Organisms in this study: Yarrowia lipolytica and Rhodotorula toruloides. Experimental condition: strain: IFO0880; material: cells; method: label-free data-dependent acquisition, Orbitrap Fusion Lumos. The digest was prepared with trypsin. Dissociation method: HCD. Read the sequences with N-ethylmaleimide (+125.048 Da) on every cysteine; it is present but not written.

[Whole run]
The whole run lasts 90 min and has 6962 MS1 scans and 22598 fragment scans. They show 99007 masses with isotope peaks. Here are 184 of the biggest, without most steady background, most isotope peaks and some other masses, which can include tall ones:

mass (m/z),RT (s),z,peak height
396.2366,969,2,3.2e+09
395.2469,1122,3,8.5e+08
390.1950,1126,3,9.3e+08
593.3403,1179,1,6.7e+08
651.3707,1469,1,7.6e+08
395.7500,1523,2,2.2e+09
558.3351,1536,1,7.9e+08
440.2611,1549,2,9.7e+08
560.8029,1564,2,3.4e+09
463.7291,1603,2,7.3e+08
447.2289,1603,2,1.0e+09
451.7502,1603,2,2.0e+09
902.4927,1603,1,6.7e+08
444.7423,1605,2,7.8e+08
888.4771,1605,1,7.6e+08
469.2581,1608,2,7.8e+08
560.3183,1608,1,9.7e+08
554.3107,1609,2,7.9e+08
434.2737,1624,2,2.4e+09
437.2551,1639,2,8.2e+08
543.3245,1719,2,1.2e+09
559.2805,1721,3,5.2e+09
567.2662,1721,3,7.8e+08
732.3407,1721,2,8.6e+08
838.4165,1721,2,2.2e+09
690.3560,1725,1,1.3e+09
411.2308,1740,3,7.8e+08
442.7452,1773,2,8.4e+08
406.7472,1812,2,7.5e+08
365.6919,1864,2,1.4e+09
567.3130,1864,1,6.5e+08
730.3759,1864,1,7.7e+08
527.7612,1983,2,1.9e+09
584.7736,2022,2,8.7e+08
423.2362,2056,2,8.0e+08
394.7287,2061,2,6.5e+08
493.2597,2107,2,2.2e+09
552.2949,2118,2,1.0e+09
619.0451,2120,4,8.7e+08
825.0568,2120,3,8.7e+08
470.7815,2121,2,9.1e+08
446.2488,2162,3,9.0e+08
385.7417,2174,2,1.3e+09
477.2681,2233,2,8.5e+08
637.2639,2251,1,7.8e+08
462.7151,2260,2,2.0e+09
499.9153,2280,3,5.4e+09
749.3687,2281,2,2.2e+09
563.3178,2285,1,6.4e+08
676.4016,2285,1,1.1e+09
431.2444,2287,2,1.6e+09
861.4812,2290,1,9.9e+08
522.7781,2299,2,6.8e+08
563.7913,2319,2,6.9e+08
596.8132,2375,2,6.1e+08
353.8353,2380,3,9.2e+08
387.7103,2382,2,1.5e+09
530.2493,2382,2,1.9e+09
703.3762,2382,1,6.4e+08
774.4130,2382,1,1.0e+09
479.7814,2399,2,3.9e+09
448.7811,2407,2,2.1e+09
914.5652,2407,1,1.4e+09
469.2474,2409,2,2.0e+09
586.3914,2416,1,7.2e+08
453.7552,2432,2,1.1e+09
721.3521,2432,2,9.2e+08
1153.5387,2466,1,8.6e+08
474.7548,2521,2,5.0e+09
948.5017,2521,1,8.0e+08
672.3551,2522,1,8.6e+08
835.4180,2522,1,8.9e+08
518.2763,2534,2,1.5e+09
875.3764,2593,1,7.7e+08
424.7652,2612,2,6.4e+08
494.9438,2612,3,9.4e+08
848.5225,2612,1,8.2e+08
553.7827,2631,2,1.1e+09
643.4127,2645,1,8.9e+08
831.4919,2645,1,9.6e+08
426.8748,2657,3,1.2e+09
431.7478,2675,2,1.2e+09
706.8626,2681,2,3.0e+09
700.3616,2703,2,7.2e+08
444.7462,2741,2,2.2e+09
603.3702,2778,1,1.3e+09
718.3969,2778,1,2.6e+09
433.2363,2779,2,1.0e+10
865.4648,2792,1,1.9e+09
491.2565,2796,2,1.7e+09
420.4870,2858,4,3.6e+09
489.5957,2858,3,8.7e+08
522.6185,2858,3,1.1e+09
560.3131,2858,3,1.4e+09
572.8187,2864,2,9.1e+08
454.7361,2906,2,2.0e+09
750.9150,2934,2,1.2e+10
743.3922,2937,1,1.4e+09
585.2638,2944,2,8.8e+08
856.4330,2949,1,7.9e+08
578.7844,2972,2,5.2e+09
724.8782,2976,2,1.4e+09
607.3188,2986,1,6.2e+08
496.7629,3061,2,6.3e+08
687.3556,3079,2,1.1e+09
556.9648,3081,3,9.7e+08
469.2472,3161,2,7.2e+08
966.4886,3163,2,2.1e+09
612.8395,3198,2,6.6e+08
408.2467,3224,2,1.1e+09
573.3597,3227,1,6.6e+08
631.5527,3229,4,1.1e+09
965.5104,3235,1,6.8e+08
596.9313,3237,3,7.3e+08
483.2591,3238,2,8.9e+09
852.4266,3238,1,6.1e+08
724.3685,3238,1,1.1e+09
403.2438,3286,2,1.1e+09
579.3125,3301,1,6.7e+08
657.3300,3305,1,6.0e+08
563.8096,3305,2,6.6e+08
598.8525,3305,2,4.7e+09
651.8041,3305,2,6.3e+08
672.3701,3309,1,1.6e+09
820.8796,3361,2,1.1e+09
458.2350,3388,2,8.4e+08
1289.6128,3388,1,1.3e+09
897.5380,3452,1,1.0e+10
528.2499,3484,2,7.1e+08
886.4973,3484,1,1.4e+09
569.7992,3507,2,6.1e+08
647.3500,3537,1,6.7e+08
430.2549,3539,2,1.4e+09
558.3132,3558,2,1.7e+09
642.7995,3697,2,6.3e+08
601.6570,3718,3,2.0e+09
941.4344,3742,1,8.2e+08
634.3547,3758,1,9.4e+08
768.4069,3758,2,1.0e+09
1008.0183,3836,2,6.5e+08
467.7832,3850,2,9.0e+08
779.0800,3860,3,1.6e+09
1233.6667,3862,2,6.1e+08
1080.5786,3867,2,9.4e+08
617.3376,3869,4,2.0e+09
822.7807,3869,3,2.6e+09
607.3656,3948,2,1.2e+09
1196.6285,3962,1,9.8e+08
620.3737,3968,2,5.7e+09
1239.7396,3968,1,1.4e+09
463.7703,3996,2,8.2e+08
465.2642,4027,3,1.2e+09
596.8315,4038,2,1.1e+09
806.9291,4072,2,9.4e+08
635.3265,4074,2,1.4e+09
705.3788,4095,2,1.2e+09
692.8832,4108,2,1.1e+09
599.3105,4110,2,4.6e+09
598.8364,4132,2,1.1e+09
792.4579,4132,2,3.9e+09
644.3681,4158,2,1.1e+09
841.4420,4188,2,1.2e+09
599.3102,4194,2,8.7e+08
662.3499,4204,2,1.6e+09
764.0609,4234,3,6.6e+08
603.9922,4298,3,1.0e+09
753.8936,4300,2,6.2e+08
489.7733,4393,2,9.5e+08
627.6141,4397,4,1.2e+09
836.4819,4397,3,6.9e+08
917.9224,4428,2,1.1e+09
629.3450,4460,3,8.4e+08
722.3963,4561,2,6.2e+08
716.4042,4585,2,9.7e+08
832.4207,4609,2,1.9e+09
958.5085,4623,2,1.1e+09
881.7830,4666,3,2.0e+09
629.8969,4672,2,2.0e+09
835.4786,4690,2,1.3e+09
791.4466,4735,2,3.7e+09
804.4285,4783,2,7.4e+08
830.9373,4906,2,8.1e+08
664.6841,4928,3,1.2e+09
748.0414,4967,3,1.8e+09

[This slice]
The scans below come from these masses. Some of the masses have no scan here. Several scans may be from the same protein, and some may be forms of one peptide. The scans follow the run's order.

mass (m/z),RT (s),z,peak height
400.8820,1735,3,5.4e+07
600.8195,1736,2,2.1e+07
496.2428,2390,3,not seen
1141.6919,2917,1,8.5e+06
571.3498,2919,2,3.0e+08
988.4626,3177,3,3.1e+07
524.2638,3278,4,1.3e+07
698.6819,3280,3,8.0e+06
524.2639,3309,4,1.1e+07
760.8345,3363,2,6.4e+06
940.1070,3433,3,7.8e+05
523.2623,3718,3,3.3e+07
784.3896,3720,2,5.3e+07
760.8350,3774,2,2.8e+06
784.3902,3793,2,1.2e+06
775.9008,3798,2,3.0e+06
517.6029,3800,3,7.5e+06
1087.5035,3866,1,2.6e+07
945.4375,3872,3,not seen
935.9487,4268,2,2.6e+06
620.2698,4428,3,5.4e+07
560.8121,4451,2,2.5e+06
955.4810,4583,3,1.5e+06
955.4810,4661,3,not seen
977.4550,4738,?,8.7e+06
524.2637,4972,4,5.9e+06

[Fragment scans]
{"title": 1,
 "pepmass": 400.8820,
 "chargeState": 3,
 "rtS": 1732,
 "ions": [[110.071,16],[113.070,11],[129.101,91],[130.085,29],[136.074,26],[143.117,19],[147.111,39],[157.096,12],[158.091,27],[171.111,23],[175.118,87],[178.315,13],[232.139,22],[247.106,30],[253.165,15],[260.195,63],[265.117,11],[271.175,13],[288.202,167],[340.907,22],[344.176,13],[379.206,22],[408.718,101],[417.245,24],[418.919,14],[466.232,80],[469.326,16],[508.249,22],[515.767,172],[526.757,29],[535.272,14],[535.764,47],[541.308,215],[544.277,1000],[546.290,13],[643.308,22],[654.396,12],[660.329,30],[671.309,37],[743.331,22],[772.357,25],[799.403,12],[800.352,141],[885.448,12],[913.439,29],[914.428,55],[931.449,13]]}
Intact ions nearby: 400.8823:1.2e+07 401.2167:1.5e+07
Shortlist:
1. LGVDRNEELR (high)
Source protein: Malic enzyme (AAT19DRAFT_12761, A0A2T0ACK8)
Assignments: 544.277 [y9(2+)], 541.308 [b5], 515.767 [y8(2+)], 288.202 [y2], 408.718 [y6(2+)], 129.101 [int GV-CO], 175.118 [y1], 466.232 [y7(2+)], 914.428 [y7-NH3], 535.764 [y9-NH3(2+)], 660.329 [y5], 913.439 [b8], 158.091 [y1-NH3], 417.245 [y3], 171.111 [b2], 643.308 [y5-NH3], 143.117 [a2], 535.272 [y9-H2O(2+)], 931.449 [y7], 271.175 [y2-NH3], 546.290 [y4], 157.096 [int GV], 799.403 [y6-NH3]

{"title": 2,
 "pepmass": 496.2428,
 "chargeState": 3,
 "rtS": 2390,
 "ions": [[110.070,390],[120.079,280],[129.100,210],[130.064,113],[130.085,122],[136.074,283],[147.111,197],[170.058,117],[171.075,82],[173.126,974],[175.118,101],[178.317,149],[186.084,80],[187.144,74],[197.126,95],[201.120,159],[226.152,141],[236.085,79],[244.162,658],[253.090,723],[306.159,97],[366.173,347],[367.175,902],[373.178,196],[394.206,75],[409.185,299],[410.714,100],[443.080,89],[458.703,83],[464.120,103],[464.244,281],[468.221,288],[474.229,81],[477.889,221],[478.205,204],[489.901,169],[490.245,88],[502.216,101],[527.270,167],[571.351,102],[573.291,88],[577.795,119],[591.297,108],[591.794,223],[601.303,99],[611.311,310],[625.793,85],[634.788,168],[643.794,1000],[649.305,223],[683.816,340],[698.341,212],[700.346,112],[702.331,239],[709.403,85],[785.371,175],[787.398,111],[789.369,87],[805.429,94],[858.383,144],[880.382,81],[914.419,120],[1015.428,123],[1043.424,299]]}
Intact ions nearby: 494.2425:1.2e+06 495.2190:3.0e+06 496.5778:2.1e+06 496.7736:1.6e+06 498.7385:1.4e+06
Shortlist:
1. SLTRDESSFGYPK (high)
Source protein: Putative CPC2 protein (AAT19DRAFT_9909, A0A2T0A1B8)
Assignments: 643.794 [y11(2+)], 173.126 [a2], 244.162 [y2], 611.311 [y5], 136.074 [imm(Y)], 464.244 [y4], 120.079 [imm(F)], 702.331 [b6], 698.341 [y6], 129.100 [y1-H2O], 147.111 [y1], 373.178 [int TRD], 785.371 [y7], 634.788 [y11-H2O(2+)], 201.120 [b2], 858.383 [b8-H2O], 226.152 [y2-H2O], 130.085 [y1-NH3], 914.419 [y8], 502.216 [int TRDE], 306.159 [y5(2+)], 573.291 [b5], 789.369 [b7]

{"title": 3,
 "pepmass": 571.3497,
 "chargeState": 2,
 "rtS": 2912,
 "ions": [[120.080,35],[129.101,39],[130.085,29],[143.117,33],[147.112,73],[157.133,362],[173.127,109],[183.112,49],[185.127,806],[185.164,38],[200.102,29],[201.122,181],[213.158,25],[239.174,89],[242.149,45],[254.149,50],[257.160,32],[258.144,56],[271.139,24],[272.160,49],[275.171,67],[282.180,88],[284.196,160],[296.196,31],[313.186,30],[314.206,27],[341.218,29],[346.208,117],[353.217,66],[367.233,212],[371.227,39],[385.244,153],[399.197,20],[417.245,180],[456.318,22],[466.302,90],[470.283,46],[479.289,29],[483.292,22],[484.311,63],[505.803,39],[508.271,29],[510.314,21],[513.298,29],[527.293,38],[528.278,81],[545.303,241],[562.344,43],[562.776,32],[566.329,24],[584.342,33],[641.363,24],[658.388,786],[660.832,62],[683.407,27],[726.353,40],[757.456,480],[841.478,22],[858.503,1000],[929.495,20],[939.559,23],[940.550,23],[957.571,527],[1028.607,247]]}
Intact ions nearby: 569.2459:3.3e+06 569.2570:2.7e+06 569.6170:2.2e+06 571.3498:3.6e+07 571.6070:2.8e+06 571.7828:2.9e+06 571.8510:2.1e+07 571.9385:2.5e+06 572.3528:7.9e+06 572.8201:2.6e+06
Shortlist:
1. IAVTVIQAAQK (high)
Source protein: Malic enzyme (AAT19DRAFT_12761, A0A2T0ACK8)
Assignments: 858.503 [y8], 185.127 [b2], 658.388 [y6], 957.571 [y9], 757.456 [y7], 157.133 [a2], 1028.607 [y10], 545.303 [y5], 367.233 [b4-H2O], 201.122 [int VT], 417.245 [y4], 284.196 [b3], 385.244 [b4], 346.208 [y3], 173.127 [int VT-CO], 466.302 [b5-H2O], 528.278 [y5-NH3], 147.112 [y1], 275.171 [y2], 484.311 [b5], 258.144 [y2-NH3], 254.149 [int AVT-H2O], 183.112 [int VT-H2O], 272.160 [int AVT], 470.283 [y9-H2O(2+)], 242.149 [int IQ], 562.344 [precursor-H2O(2+)], 129.101 [y1-H2O], 371.227 [int AVTV], 505.803 [y10-H2O(2+)], 185.164 [int VI-CO], 257.160 [y2-H2O], 296.196 [int TVI-H2O], 313.186 [int IQA], 200.102 [int QA], 479.289 [y9(2+)], 130.085 [y1-NH3], 341.218 [int VIQ], 314.206 [int TVI], 213.158 [int VI], 271.139 [int QAA], 641.363 [y6-NH3], 939.559 [y9-H2O], 940.550 [y9-NH3], 841.478 [y8-NH3], 456.318 [a5], 399.197 [int QAAQ]

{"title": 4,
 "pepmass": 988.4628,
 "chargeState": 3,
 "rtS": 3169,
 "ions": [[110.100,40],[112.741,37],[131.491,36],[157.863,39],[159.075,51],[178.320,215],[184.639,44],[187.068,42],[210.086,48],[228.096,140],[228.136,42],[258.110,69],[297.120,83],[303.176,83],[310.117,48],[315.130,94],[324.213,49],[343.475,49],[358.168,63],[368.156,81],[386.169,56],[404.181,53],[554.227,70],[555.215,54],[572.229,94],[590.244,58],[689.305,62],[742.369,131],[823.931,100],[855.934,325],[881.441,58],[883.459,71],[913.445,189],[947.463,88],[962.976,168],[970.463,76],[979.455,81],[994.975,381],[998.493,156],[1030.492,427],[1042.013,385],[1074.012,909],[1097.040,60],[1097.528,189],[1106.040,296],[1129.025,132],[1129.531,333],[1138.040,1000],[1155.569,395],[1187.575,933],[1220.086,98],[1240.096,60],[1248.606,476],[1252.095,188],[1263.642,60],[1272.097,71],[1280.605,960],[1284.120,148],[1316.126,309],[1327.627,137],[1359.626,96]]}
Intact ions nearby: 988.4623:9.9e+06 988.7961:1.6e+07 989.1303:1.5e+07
Shortlist:
1. ASSSAGEVQSAYDNLRPAPDM(ox)AISPEQR (fairly high)
Source protein: isocitrate dehydrogenase (NADP(+)) (FGENESH: predicted gene_15.66, A0A0K3CMN9)
Assignments: 1138.040 [y20(2+)], 1280.605 [y23(2+)], 1187.575 [y21(2+)], 1074.012 [y19(2+)], 1248.606 [y23-CH4SO(2+)], 1030.492 [y18(2+)], 1155.569 [y21-CH4SO(2+)], 1042.013 [y19-CH4SO(2+)], 994.975 [y17(2+)], 1129.531 [y20-NH3(2+)], 855.934 [y15(2+)], 1316.126 [y24(2+)], 1106.040 [y20-CH4SO(2+)], 913.445 [y16(2+)], 1252.095 [y22(2+)], 962.976 [y17-CH4SO(2+)], 998.493 [y9-CH4SO], 1284.120 [y24-CH4SO(2+)], 228.096 [b3-H2O], 1327.627 [y12], 1129.025 [y20-H2O(2+)], 742.369 [y13(2+)], 823.931 [y15-CH4SO(2+)], 1359.626 [y25(2+)], 572.229 [b7-H2O], 315.130 [b4-H2O], 947.463 [y8], 303.176 [y2], 883.459 [y8-CH4SO], 1272.097 [y23-NH3(2+)], 258.110 [int EQ], 689.305 [b8], 881.441 [y16-CH4SO(2+)], 590.244 [b7], 386.169 [b5-H2O], 404.181 [b5], 159.075 [b2], 228.136 [int VQ]

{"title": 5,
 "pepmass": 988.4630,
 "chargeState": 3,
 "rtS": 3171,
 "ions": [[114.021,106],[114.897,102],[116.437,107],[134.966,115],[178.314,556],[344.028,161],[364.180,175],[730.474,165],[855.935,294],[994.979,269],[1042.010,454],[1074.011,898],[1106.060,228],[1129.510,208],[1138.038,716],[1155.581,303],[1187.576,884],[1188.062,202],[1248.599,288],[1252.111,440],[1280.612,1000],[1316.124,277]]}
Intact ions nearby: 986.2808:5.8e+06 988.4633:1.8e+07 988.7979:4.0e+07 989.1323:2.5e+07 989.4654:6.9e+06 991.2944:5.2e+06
The same precursor as scan 4 and at about the same time. The peaks in common include that scan's y15(2+), y17(2+), y19(2+), y20(2+), y21(2+), y22(2+), y23(2+) and y24(2+).
Shortlist:
1. ASSSAGEVQSAYDNLRPAPDM(ox)AISPEQR (fairly high)
Source protein: isocitrate dehydrogenase (NADP(+)) (FGENESH: predicted gene_15.66, A0A0K3CMN9)
Assignments: 1280.612 [y23(2+)], 1074.011 [y19(2+)], 1187.576 [y21(2+)], 1138.038 [y20(2+)], 1042.010 [y19-CH4SO(2+)], 1252.111 [y22(2+)], 1155.581 [y21-CH4SO(2+)], 855.935 [y15(2+)], 1316.124 [y24(2+)], 994.979 [y17(2+)]

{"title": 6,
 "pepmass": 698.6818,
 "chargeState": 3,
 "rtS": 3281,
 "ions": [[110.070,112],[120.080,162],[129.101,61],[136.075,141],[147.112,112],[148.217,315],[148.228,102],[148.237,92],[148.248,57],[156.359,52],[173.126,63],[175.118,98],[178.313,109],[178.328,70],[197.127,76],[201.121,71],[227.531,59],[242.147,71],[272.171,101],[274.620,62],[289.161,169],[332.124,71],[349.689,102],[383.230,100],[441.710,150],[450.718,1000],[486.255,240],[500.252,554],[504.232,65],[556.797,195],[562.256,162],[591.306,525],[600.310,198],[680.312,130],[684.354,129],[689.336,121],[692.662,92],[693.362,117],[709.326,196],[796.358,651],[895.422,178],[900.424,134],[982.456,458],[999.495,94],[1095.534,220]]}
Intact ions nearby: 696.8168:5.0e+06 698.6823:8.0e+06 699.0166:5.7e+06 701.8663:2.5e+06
Shortlist:
1. RFVGHTSDVLSVSFSADNR (high)
Source protein: Putative CPC2 protein (AAT19DRAFT_9909, A0A2T0A1B8)
Assignments: 450.718 [b8(2+)], 796.358 [y7], 500.252 [b9(2+)], 591.306 [b11-H2O(2+)], 982.456 [y9], 1095.534 [y10], 600.310 [b11(2+)], 709.326 [y6], 556.797 [b10(2+)], 895.422 [y8], 289.161 [y2], 120.080 [imm(F)], 562.256 [y5], 441.710 [b8-H2O(2+)], 900.424 [b8], 684.354 [b13-H2O(2+)], 693.362 [b13(2+)], 110.070 [imm(H)], 349.689 [b6(2+)], 175.118 [y1], 999.495 [b9], 201.121 [int LS]

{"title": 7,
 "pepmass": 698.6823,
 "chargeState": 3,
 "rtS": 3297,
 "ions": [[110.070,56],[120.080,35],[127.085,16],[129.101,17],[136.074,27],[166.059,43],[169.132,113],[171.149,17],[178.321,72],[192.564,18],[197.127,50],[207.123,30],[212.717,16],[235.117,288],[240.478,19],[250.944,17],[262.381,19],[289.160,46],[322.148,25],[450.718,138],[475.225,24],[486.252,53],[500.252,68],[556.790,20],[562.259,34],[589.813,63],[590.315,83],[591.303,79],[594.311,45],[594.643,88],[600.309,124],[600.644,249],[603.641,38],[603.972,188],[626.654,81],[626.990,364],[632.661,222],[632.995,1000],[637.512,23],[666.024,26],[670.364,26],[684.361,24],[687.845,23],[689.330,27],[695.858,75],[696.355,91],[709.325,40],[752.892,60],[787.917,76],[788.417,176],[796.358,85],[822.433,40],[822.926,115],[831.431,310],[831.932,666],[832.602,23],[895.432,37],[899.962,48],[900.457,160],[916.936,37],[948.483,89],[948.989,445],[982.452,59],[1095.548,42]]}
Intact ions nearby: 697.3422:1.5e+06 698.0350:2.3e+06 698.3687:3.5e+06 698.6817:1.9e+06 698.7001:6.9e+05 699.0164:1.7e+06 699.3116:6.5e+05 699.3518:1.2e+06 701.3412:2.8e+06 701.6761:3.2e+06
The same precursor as scan 6 and at about the same time. Shared peaks include scan 6's b11(2+), y2, y5, y6, y7, y8, y9 and y10.
Shortlist:
1. RFVGHTSDVLSVSFSADNR (fairly high)
Source protein: Putative CPC2 protein (AAT19DRAFT_9909, A0A2T0A1B8)
Assignments: 450.718 [b8(2+)], 600.309 [b11(2+)], 796.358 [y7], 591.303 [b11-H2O(2+)], 500.252 [b9(2+)], 982.452 [y9], 110.070 [imm(H)], 289.160 [y2], 1095.548 [y10], 709.325 [y6], 895.432 [y8], 120.080 [imm(F)], 562.259 [y5], 475.225 [y4], 684.361 [b13-H2O(2+)], 556.790 [b10(2+)]

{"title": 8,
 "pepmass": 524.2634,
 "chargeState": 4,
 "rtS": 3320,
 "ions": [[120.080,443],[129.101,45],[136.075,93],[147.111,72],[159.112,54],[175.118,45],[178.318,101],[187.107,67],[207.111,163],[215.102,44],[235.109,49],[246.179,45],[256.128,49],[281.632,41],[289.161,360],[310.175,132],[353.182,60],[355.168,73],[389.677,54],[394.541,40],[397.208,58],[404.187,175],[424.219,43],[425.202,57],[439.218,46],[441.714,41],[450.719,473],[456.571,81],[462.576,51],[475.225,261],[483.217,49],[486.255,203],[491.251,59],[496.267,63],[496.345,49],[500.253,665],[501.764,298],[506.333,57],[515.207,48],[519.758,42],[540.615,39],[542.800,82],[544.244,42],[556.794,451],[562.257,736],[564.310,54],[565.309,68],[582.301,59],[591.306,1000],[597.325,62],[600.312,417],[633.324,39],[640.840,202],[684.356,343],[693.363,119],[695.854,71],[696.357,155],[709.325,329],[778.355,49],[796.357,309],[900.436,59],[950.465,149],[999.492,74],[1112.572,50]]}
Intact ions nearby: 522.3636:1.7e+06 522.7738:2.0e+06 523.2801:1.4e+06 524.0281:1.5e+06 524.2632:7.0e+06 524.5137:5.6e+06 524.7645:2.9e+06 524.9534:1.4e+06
The same neutral mass as scan 7, at another charge and at about the same time. Recurring here: scan 7's b9(2+), b10(2+), b11(2+), y2, y4, y5, y6 and y7.
Shortlist:
1. RFVGHTSDVLSVSFSADNR (high)
Source protein: Putative CPC2 protein (AAT19DRAFT_9909, A0A2T0A1B8)
Assignments: 591.306 [b11-H2O(2+)], 562.257 [y5], 500.253 [b9(2+)], 450.719 [b8(2+)], 556.794 [b10(2+)], 120.080 [imm(F)], 600.312 [b11(2+)], 289.161 [y2], 684.356 [b13-H2O(2+)], 709.325 [y6], 796.357 [y7], 475.225 [y4], 640.840 [b12-H2O(2+)], 404.187 [y3], 207.111 [int SF-CO], 693.363 [b13(2+)], 999.492 [b9], 355.168 [y6(2+)], 187.107 [int SV], 597.325 [b5], 900.436 [b8], 491.251 [b9-H2O(2+)], 389.677 [y7-H2O(2+)], 159.112 [int SV-CO], 462.576 [b13(3+)], 1112.572 [b10], 235.109 [int SF], 483.217 [y9-NH3(2+)], 175.118 [y1], 215.102 [int DV], 544.244 [y5-H2O], 519.758 [precursor-H2O(4+)], 281.632 [y5(2+)], 441.714 [b8-H2O(2+)], 540.615 [b15(3+)]

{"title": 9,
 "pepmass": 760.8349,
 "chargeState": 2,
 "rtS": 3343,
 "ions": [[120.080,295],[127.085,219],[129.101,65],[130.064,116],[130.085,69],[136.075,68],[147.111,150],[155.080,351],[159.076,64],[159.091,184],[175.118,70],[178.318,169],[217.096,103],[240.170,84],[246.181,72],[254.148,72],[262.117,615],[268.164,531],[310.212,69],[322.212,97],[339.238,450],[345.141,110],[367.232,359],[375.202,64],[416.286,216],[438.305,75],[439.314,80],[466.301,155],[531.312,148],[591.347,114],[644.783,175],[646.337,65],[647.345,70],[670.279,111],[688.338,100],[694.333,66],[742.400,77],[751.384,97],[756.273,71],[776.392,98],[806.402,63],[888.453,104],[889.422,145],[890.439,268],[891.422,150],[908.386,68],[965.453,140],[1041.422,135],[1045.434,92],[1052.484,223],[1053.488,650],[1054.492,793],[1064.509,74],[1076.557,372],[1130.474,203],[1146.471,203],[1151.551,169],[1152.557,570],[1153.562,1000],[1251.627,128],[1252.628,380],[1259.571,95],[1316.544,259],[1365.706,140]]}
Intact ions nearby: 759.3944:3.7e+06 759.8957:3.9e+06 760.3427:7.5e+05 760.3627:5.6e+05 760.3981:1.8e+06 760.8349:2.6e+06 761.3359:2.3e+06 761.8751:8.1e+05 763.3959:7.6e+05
Shortlist:
1. FNITEDGHSEWVS (medium)
Source protein: Putative CPC2 protein (AAT19DRAFT_9909, A0A2T0A1B8), if the peptide is right
Assignments: 262.117 [b2], 120.080 [imm(F)], 1316.544 [b11], 1146.471 [y10], 1130.474 [b10], 159.091 [imm(W)], 1259.571 [y11], 1045.434 [y9], 375.202 [b3]

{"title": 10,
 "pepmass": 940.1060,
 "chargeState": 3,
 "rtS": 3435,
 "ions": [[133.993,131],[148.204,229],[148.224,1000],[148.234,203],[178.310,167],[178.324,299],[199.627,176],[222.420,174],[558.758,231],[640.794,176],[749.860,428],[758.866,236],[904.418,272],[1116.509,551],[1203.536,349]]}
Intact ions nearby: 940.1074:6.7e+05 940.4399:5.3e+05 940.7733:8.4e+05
Shortlist:
1. TNHFGHTGYISTVTVSPDGSLCASGGK (low)
Source protein: Putative CPC2 protein (AAT19DRAFT_9909, A0A2T0A1B8), if the peptide is right
Assignments: 1116.509 [y11], 749.860 [b14-H2O(2+)], 1203.536 [y12], 904.418 [y9], 758.866 [b14(2+)], 558.758 [y11(2+)]

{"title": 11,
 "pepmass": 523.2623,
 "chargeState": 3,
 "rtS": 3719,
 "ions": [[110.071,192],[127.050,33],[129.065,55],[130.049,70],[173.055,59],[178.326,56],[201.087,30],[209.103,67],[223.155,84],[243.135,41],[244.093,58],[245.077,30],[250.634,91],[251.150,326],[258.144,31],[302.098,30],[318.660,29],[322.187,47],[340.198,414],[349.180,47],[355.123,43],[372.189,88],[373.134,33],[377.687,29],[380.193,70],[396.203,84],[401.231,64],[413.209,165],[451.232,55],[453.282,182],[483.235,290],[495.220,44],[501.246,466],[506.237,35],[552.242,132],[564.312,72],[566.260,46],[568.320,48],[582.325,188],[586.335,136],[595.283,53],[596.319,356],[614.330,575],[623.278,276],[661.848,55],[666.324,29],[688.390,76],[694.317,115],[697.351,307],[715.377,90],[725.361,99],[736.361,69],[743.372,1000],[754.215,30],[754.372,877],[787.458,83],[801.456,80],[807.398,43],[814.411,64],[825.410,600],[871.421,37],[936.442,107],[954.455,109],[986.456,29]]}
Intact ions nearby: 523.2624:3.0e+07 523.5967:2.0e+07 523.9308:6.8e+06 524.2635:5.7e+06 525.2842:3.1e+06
Shortlist:
1. HLYSLEAGDEIHAL (high)
Source protein: Putative CPC2 protein (AAT19DRAFT_9909, A0A2T0A1B8)
Assignments: 743.372 [b6], 754.372 [y7], 825.410 [y8], 614.330 [b5], 501.246 [b4], 340.198 [y3], 596.319 [b5-H2O], 251.150 [b2], 697.351 [y6], 483.235 [b4-H2O], 110.071 [imm(H)], 582.325 [y5], 453.282 [y4], 413.209 [y8(2+)], 586.335 [a5], 954.455 [y9], 936.442 [y9-H2O], 725.361 [b6-H2O], 715.377 [a6], 372.189 [b6(2+)], 396.203 [b3-H2O], 223.155 [a2], 564.312 [y5-H2O], 380.193 [int EIH], 736.361 [y7-H2O], 209.103 [int HA], 814.411 [b7], 173.055 [int GD], 244.093 [int AGD], 129.065 [int AG], 451.232 [int EIHA], 322.187 [y3-H2O], 349.180 [y6(2+)], 495.220 [int DEIH], 807.398 [y8-H2O], 243.135 [int LE], 373.134 [int EAGD], 201.087 [int EA], 245.077 [int DE], 302.098 [int GDE], 986.456 [b9], 377.687 [y7(2+)]

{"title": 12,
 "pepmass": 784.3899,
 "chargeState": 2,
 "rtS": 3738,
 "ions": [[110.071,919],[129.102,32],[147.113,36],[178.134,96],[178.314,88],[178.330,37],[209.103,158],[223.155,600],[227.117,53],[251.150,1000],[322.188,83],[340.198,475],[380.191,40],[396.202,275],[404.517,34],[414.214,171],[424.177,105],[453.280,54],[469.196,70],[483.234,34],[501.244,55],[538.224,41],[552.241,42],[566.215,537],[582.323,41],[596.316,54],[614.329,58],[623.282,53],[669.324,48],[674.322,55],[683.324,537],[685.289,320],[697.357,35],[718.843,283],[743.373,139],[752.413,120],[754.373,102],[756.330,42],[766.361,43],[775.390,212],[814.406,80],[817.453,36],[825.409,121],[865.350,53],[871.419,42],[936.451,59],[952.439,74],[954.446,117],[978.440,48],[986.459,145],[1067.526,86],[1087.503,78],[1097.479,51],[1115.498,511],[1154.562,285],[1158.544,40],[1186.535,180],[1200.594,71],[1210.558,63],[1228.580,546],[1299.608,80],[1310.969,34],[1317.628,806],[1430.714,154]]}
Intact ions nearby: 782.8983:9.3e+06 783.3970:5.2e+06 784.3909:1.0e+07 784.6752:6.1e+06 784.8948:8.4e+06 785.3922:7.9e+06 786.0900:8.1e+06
The same neutral mass as scan 11, at another charge and at about the same time. Shared peaks include scan 11's b9, y3, y4, y5, y6, y7, y8 and y9.
Shortlist:
1. HLYSLEAGDEIHAL (high)
Source protein: Putative CPC2 protein (AAT19DRAFT_9909, A0A2T0A1B8)
Assignments: 251.150 [b2], 110.071 [imm(H)], 1317.628 [y12], 223.155 [a2], 1228.580 [b11], 683.324 [b12(2+)], 1115.498 [b10], 340.198 [y3], 1154.562 [y11], 718.843 [b13(2+)], 396.202 [b3-H2O], 775.390 [precursor-H2O(2+)], 414.214 [b3], 209.103 [int HA], 1430.714 [y13], 986.459 [b9], 743.373 [b6], 825.409 [y8], 954.446 [y9], 754.373 [y7], 1067.526 [y10], 322.188 [y3-H2O], 1299.608 [y12-H2O], 814.406 [b7], 1087.503 [a10], 1200.594 [a11], 1210.558 [b11-H2O], 936.451 [y9-H2O], 614.329 [b5], 501.244 [b4], 674.322 [b12-H2O(2+)], 453.280 [y4], 596.316 [b5-H2O], 1097.479 [b10-H2O], 871.419 [b8], 582.323 [y5], 380.191 [int EIH], 697.357 [y6], 483.234 [b4-H2O]

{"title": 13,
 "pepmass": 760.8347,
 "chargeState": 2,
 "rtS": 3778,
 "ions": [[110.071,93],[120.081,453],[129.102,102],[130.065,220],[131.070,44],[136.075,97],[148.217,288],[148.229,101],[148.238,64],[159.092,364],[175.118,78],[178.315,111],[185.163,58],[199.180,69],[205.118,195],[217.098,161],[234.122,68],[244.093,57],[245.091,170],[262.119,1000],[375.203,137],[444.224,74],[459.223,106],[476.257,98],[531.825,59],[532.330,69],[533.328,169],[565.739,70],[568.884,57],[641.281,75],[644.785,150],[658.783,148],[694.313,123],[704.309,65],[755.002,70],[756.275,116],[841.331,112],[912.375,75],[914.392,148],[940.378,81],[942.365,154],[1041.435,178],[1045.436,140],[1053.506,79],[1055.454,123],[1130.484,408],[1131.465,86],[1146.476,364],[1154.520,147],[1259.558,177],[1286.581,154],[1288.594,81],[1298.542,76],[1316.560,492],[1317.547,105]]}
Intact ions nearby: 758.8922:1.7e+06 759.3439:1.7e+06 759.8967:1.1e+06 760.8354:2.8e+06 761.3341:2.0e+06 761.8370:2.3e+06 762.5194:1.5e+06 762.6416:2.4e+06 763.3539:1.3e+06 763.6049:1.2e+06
Shortlist:
1. FNITEDGHSEWVS (high)
Source protein: Putative CPC2 protein (AAT19DRAFT_9909, A0A2T0A1B8)
Assignments: 262.119 [b2], 1316.560 [b11], 120.081 [imm(F)], 1130.484 [b10], 1146.476 [y10], 159.092 [imm(W)], 205.118 [y2], 1259.558 [y11], 245.091 [b2-NH3], 914.392 [b8], 658.783 [b11(2+)], 1045.436 [y9], 375.203 [b3], 459.223 [b4-NH3], 476.257 [b4], 110.071 [imm(H)], 1298.542 [b11-H2O], 565.739 [b10(2+)], 234.122 [a2]

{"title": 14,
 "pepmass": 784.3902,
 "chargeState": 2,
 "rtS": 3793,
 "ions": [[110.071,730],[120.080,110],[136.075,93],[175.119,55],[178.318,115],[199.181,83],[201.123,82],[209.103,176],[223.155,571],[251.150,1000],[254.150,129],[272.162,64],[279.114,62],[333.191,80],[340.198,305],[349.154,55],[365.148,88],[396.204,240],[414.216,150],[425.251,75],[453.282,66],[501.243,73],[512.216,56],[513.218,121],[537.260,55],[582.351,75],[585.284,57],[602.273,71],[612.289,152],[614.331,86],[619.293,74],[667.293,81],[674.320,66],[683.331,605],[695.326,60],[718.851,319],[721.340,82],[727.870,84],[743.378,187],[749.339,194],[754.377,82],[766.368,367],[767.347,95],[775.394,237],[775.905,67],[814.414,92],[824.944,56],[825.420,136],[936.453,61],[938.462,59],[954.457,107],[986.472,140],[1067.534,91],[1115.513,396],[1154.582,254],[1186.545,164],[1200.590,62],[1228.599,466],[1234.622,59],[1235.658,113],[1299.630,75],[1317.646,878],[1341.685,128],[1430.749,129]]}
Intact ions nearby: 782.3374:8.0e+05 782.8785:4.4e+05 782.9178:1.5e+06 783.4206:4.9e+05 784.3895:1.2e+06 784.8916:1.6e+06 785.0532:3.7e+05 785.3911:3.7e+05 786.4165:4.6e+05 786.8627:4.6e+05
The same precursor as scan 12. Shared peaks include that scan's y3, y4, y7, y8, y9, y10, y11 and y12.
Shortlist:
1. HLYSLEAGDEIHAL (high)
Source protein: Putative CPC2 protein (AAT19DRAFT_9909, A0A2T0A1B8)
Assignments: 251.150 [b2], 1317.646 [y12], 110.071 [imm(H)], 683.331 [b12(2+)], 223.155 [a2], 1228.599 [b11], 1115.513 [b10], 718.851 [b13(2+)], 340.198 [y3], 1154.582 [y11], 396.204 [b3-H2O], 775.394 [precursor-H2O(2+)], 743.378 [b6], 209.103 [int HA], 414.216 [b3], 986.472 [b9], 825.420 [y8], 1430.749 [y13], 954.457 [y9], 136.075 [imm(Y)], 814.414 [b7], 1067.534 [y10], 614.331 [b5], 201.123 [int SL], 754.377 [y7], 1299.630 [y12-H2O], 501.243 [b4], 453.282 [y4], 674.320 [b12-H2O(2+)], 1200.590 [a11], 936.453 [y9-H2O]

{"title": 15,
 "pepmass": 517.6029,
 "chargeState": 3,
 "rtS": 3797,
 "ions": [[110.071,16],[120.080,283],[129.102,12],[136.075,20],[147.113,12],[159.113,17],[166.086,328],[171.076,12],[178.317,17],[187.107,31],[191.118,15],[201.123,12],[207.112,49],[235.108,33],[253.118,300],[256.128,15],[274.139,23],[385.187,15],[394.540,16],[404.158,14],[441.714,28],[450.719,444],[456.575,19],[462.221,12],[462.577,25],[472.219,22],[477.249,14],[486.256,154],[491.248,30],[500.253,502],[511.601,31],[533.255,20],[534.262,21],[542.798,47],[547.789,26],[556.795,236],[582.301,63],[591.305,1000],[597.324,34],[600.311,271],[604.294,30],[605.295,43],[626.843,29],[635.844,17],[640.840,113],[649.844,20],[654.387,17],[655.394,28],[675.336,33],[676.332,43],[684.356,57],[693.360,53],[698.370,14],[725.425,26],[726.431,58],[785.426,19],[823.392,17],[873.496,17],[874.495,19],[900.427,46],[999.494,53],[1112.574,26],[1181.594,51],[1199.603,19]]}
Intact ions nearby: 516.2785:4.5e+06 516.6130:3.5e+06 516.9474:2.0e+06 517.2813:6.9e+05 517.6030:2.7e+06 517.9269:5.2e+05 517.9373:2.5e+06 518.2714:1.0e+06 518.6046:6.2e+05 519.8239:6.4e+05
Compared with scan 6, the neutral mass is about 543.24 Da lighter. Recurring here: scan 6's b8, b8(2+), b9, b9(2+), b10(2+), b11(2+) and b13(2+). Moved by the same mass: that scan's y6 to 166.086 (y1 here), y7 to 253.118 (y2 here).
Shortlist:
1. RFVGHTSDVLSVSF (high)
Source protein: Putative CPC2 protein (AAT19DRAFT_9909, A0A2T0A1B8)
Assignments: 591.305 [b11-H2O(2+)], 500.253 [b9(2+)], 450.719 [b8(2+)], 166.086 [y1], 253.118 [y2], 120.080 [imm(F)], 600.311 [b11(2+)], 556.795 [b10(2+)], 640.840 [b12-H2O(2+)], 684.356 [b13-H2O(2+)], 999.494 [b9], 693.360 [b13(2+)], 1181.594 [b11-H2O], 900.427 [b8], 597.324 [b5], 235.108 [y2-H2O], 511.601 [precursor-H2O(3+)], 187.107 [int SV], 491.248 [b9-H2O(2+)], 441.714 [b8-H2O(2+)], 1112.574 [b10], 547.789 [b10-H2O(2+)], 274.139 [int SVS], 649.844 [b12(2+)], 1199.603 [b11], 159.113 [int SV-CO], 110.071 [imm(H)], 256.128 [int SVS-H2O], 698.370 [b6], 201.123 [int LS]

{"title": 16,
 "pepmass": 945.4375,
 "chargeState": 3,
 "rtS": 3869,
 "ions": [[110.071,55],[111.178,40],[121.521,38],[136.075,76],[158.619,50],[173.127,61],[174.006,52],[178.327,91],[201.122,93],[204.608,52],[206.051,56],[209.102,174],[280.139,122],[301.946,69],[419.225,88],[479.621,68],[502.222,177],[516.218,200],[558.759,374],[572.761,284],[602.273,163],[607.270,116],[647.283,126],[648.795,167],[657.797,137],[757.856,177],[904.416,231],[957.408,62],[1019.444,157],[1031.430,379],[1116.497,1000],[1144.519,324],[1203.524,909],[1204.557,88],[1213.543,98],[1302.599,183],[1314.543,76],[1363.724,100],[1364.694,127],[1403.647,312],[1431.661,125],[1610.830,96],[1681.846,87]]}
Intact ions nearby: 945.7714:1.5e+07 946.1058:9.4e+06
Shortlist:
1. TNHFGH(ox)TGYISTVTVSPDGSLCASGGK (very low)
2. TNH(ox)FGHTGYISTVTVSPDGSLCASGGK (very low)
Source protein: Putative CPC2 protein (AAT19DRAFT_9909, A0A2T0A1B8), if the peptide is right
Assignments, taking the likeliest candidate: 1116.497 [y11], 1203.524 [y12], 1031.430 [b9], 558.759 [y11(2+)], 1144.519 [b10], 1403.647 [y14], 572.761 [b10(2+)], 904.416 [y9], 516.218 [b9(2+)], 1302.599 [y13], 757.856 [b14-H2O(2+)], 602.273 [y12(2+)], 1019.444 [y10], 657.797 [b12-H2O(2+)], 647.283 [y6], 1431.661 [b13], 607.270 [b11-H2O(2+)], 1213.543 [b11-H2O], 201.122 [int IS], 419.225 [y5], 136.075 [imm(Y)], 173.127 [int IS-CO], 110.071 [imm(H)]

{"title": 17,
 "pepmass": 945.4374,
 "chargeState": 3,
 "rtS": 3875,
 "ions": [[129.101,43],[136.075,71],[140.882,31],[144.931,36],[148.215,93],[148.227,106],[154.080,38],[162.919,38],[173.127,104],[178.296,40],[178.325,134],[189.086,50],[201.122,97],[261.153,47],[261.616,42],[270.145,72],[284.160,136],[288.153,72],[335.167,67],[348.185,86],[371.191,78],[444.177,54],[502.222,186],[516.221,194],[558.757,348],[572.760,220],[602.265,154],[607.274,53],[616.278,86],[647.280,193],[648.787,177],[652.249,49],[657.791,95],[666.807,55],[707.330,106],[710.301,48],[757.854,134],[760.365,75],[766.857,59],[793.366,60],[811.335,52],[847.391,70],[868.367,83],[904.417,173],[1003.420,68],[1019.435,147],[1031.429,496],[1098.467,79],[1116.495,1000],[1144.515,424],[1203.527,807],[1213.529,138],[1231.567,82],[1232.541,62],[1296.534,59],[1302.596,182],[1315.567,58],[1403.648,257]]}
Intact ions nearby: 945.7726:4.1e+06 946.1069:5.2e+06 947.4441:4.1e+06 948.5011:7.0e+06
Shortlist:
1. TNHFGH(ox)TGYISTVTVSPDGSLCASGGK (low)
2. TNH(ox)FGHTGYISTVTVSPDGSLCASGGK (very low)
Source protein: Putative CPC2 protein (AAT19DRAFT_9909, A0A2T0A1B8), if the peptide is right
Assignments, taking the likeliest candidate: 1116.495 [y11], 1203.527 [y12], 1031.429 [b9], 1144.515 [b10], 558.757 [y11(2+)], 1403.648 [y14], 572.760 [b10(2+)], 516.221 [b9(2+)], 647.280 [y6], 1302.596 [y13], 904.417 [y9], 602.265 [y12(2+)], 1019.435 [y10], 1213.529 [b11-H2O], 284.160 [int VSP], 757.854 [b14-H2O(2+)], 707.330 [b13-H2O(2+)], 173.127 [int IS-CO], 201.122 [int IS], 657.791 [b12-H2O(2+)], 348.185 [y4], 616.278 [b11(2+)], 868.367 [b8], 1098.467 [y11-H2O], 760.365 [y7], 270.145 [int STV-H2O], 288.153 [int STV], 136.075 [imm(Y)], 847.391 [y8], 793.366 [y16-H2O(2+)], 766.857 [b14(2+)], 1315.567 [b12-NH3], 666.807 [b12(2+)], 607.274 [b11-H2O(2+)], 811.335 [b7], 189.086 [int ST], 710.301 [b6], 261.153 [y3], 129.101 [y1-H2O]

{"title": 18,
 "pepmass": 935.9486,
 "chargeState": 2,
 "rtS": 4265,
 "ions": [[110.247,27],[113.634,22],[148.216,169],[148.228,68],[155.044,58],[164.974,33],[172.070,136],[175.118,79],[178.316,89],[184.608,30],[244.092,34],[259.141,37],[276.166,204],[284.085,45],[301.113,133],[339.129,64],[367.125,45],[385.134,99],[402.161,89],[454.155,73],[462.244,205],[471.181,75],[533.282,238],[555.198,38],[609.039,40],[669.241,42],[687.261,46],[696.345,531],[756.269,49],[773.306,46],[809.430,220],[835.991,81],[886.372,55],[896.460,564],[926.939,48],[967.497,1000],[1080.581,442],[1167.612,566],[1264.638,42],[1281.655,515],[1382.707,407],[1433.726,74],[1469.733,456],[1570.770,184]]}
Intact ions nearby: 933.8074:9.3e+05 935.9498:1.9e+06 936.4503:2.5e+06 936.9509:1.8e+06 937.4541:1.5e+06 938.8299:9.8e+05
Shortlist:
1. GNETSTNSIASIYAWTR (high)
Source protein: isocitrate dehydrogenase (NADP(+)) (FGENESH: predicted gene_15.66, A0A0K3CMN9)
Assignments: 967.497 [y8], 1167.612 [y10], 896.460 [y7], 696.345 [y5], 1281.655 [y11], 1469.733 [y13], 1080.581 [y9], 1382.707 [y12], 533.282 [y4], 809.430 [y6], 462.244 [y3], 276.166 [y2], 1570.770 [y14], 172.070 [b2], 301.113 [b3], 385.134 [b4-NH3], 402.161 [b4], 175.118 [y1], 471.181 [b5-H2O], 155.044 [b2-NH3], 926.939 [precursor-H2O(2+)], 687.261 [b7-NH3], 773.306 [b8-H2O], 284.085 [b3-NH3], 1264.638 [y11-NH3], 259.141 [y2-NH3], 244.092 [int NE]

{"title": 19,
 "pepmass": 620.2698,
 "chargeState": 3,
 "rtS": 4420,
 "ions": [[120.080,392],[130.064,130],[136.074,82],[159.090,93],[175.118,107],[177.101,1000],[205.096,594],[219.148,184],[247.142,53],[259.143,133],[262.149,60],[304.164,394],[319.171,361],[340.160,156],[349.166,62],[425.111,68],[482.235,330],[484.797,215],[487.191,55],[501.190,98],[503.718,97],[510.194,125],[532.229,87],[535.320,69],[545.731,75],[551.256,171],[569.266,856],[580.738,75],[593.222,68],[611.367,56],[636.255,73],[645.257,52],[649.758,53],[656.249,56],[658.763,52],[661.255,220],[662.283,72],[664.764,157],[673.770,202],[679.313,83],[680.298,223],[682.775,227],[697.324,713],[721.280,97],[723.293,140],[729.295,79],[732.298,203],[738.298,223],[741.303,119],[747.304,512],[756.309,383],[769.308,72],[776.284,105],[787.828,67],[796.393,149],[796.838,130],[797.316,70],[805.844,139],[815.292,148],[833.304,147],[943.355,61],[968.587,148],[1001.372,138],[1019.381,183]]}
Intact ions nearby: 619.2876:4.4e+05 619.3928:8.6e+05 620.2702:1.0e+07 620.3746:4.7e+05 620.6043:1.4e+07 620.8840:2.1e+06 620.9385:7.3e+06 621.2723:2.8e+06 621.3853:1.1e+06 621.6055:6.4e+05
Shortlist: none found

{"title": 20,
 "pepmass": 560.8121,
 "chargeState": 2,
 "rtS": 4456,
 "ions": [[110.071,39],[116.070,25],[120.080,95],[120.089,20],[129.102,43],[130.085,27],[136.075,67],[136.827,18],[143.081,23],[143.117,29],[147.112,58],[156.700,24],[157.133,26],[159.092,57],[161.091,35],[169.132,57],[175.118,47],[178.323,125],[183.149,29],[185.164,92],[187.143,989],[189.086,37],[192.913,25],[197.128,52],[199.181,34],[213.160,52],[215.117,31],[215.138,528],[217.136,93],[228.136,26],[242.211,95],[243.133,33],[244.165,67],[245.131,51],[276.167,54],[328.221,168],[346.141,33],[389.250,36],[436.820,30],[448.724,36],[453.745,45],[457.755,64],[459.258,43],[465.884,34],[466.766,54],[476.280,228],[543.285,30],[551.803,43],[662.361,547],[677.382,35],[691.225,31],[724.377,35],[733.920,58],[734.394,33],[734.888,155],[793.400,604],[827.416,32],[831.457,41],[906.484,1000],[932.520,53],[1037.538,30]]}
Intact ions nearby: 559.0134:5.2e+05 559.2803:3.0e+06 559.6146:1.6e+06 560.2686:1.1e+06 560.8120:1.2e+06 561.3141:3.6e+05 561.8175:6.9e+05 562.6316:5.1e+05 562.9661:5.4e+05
Shortlist:
1. TIIMWSLTR (high)
Source protein: Putative CPC2 protein (AAT19DRAFT_9909, A0A2T0A1B8)
Assignments: 906.484 [y7], 187.143 [a2], 793.400 [y6], 662.361 [y5], 215.138 [b2], 476.280 [y4], 328.221 [b3], 217.136 [int IM-CO], 159.092 [imm(W)], 276.167 [y2], 197.128 [b2-H2O], 245.131 [int IM], 175.118 [y1], 453.745 [y7(2+)], 551.803 [precursor-H2O(2+)], 459.258 [b4], 389.250 [y3]

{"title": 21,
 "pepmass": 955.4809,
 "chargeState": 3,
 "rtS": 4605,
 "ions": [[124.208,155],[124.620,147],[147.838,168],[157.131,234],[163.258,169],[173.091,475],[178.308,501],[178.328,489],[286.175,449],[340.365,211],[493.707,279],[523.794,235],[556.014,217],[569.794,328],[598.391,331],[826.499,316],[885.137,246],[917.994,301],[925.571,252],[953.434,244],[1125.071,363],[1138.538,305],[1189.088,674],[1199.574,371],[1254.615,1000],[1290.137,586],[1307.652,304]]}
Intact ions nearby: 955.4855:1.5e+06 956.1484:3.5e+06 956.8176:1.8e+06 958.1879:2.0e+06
Shortlist:
1. TALAMGADDAIHVETAEDQVVEPLAVAK (fairly high)
Source protein: Probable electron transfer flavoprotein subunit beta (RHTO0S_09e04148g, A0A061BBX0)
Assignments: 1254.615 [y24(2+)], 1189.088 [y23(2+)], 1290.137 [y25(2+)], 173.091 [b2], 286.175 [b3], 1125.071 [y21(2+)], 598.391 [y6], 826.499 [y8], 917.994 [y17(2+)], 925.571 [y9]

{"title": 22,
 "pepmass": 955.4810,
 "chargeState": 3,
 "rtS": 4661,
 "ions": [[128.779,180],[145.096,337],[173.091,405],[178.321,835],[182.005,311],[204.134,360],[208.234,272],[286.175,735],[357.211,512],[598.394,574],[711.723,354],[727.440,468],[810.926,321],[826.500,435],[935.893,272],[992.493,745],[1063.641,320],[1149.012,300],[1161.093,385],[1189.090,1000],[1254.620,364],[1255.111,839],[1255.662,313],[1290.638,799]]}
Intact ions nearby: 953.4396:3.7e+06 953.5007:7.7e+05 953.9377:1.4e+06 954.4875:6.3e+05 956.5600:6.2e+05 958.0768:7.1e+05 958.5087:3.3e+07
Same precursor as scan 21. Recurring here: scan 21's b2, b3, y6, y8, y23(2+) and y24(2+).
Shortlist:
1. TALAMGADDAIHVETAEDQVVEPLAVAK (fairly high)
Source protein: Probable electron transfer flavoprotein subunit beta (RHTO0S_09e04148g, A0A061BBX0)
Assignments: 1189.090 [y23(2+)], 1255.111 [y24(2+) 13C], 286.175 [b3], 598.394 [y6], 357.211 [b4], 727.440 [y7], 826.500 [y8], 173.091 [b2], 1254.620 [y24(2+)], 145.096 [a2]

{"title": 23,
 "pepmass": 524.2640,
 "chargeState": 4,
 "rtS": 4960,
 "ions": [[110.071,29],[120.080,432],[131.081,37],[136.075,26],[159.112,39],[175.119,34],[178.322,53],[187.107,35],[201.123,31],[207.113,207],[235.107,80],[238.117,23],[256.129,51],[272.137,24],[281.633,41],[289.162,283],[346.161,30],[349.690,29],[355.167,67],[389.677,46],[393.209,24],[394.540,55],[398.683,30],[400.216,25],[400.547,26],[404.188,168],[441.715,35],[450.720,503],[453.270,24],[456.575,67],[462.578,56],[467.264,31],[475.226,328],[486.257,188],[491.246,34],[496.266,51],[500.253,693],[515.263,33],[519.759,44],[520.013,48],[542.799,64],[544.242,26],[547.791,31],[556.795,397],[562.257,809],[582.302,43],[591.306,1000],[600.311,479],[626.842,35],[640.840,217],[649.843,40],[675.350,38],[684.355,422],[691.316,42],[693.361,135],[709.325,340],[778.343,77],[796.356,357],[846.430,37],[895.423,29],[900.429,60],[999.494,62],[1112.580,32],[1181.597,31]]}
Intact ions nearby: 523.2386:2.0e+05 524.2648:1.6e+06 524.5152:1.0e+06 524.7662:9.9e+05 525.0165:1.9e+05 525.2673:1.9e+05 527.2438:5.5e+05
The same neutral mass as scan 7, at another charge, but 28 min later. The peaks in common include scan 7's b10(2+), b11(2+), y2, y4, y5, y6, y7 and y8.
Shortlist:
1. RFVGHTSDVLSVSFSADNR (high)
Source protein: Putative CPC2 protein (AAT19DRAFT_9909, A0A2T0A1B8)
Assignments: 591.306 [b11-H2O(2+)], 562.257 [y5], 500.253 [b9(2+)], 450.720 [b8(2+)], 600.311 [b11(2+)], 120.080 [imm(F)], 684.355 [b13-H2O(2+)], 556.795 [b10(2+)], 796.356 [y7], 709.325 [y6], 475.226 [y4], 289.162 [y2], 640.840 [b12-H2O(2+)], 207.113 [int SF-CO], 404.188 [y3], 693.361 [b13(2+)], 235.107 [int SF], 778.343 [y7-H2O], 355.167 [y6(2+)], 999.494 [b9], 900.429 [b8], 462.578 [b13(3+)], 520.013 [precursor-NH3(4+)], 389.677 [y7-H2O(2+)], 519.759 [precursor-H2O(4+)], 691.316 [y6-H2O], 281.633 [y5(2+)], 649.843 [b12(2+)], 159.112 [int SV-CO], 187.107 [int SV], 441.715 [b8-H2O(2+)], 175.119 [y1], 491.246 [b9-H2O(2+)], 1112.580 [b10], 547.791 [b10-H2O(2+)], 201.123 [int LS], 1181.597 [b11-H2O], 398.683 [y7(2+)], 346.161 [y6-H2O(2+)], 895.423 [y8], 349.690 [b6(2+)], 110.071 [imm(H)], 400.547 [b11(3+)], 544.242 [y5-H2O], 393.209 [b7(2+)], 272.137 [y2-NH3], 238.117 [y4(2+)]

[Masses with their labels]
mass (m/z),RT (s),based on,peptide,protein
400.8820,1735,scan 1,LGVDRNEELR,Malic enzyme (A0A2T0ACK8)
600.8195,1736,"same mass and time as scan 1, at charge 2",LGVDRNEELR,Malic enzyme (A0A2T0ACK8)
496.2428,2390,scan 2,SLTRDESSFGYPK,Putative CPC2 protein (A0A2T0A1B8)
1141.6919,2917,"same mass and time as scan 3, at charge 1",IAVTVIQAAQK,Malic enzyme (A0A2T0ACK8)
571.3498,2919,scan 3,IAVTVIQAAQK,Malic enzyme (A0A2T0ACK8)
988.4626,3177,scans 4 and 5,ASSSAGEVQSAYDNLRPAPDM(ox)AISPEQR,isocitrate dehydrogenase (NADP(+)) (A0A0K3CMN9)
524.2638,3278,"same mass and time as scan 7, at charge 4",RFVGHTSDVLSVSFSADNR,Putative CPC2 protein (A0A2T0A1B8)
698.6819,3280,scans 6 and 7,RFVGHTSDVLSVSFSADNR,Putative CPC2 protein (A0A2T0A1B8)
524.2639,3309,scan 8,RFVGHTSDVLSVSFSADNR,Putative CPC2 protein (A0A2T0A1B8)
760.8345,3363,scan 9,FNITEDGHSEWVS (uncertain),"Putative CPC2 protein (A0A2T0A1B8), if the peptide is right"
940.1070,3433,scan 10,TNHFGHTGYISTVTVSPDGSLCASGGK (uncertain),"Putative CPC2 protein (A0A2T0A1B8), if the peptide is right"
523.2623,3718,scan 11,HLYSLEAGDEIHAL,Putative CPC2 protein (A0A2T0A1B8)
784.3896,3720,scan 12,HLYSLEAGDEIHAL,Putative CPC2 protein (A0A2T0A1B8)
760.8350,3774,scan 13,FNITEDGHSEWVS,Putative CPC2 protein (A0A2T0A1B8)
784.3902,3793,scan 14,HLYSLEAGDEIHAL,Putative CPC2 protein (A0A2T0A1B8)
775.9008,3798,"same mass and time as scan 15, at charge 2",RFVGHTSDVLSVSF,Putative CPC2 protein (A0A2T0A1B8)
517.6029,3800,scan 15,RFVGHTSDVLSVSF,Putative CPC2 protein (A0A2T0A1B8)
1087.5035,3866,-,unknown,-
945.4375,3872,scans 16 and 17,TNHFGH(ox)TGYISTVTVSPDGSLCASGGK (only a guess),"Putative CPC2 protein (A0A2T0A1B8), if the peptide is right"
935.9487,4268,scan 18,GNETSTNSIASIYAWTR,isocitrate dehydrogenase (NADP(+)) (A0A0K3CMN9)
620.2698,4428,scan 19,unknown,-
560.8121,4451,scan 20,TIIMWSLTR,Putative CPC2 protein (A0A2T0A1B8)
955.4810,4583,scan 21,TALAMGADDAIHVETAEDQVVEPLAVAK,Probable electron transfer flavoprotein subunit beta (A0A061BBX0)
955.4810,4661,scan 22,TALAMGADDAIHVETAEDQVVEPLAVAK,Probable electron transfer flavoprotein subunit beta (A0A061BBX0)
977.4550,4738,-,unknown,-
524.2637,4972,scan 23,RFVGHTSDVLSVSFSADNR,Putative CPC2 protein (A0A2T0A1B8)

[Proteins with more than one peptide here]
- Scans 1 and 3: 2 peptides of Malic enzyme (AAT19DRAFT_12761, A0A2T0ACK8). These scans cover residues 519-539 of its 566 residues.
- Scans 2, 6, 7, 8, 11, 12, 13, 14, 15, 20 and 23: 6 peptides of Putative CPC2 protein (AAT19DRAFT_9909, A0A2T0A1B8). These scans cover residues 39-56, 100-118, 140-152 and 226-239 of its 313 residues. Scans 9, 10, 16 and 17 may belong here too.
- Scans 4, 5 and 18: 2 peptides of isocitrate dehydrogenase (NADP(+)) (FGENESH: predicted gene_15.66, A0A0K3CMN9). These scans cover residues 82-109 and 428-444 of its 522 residues.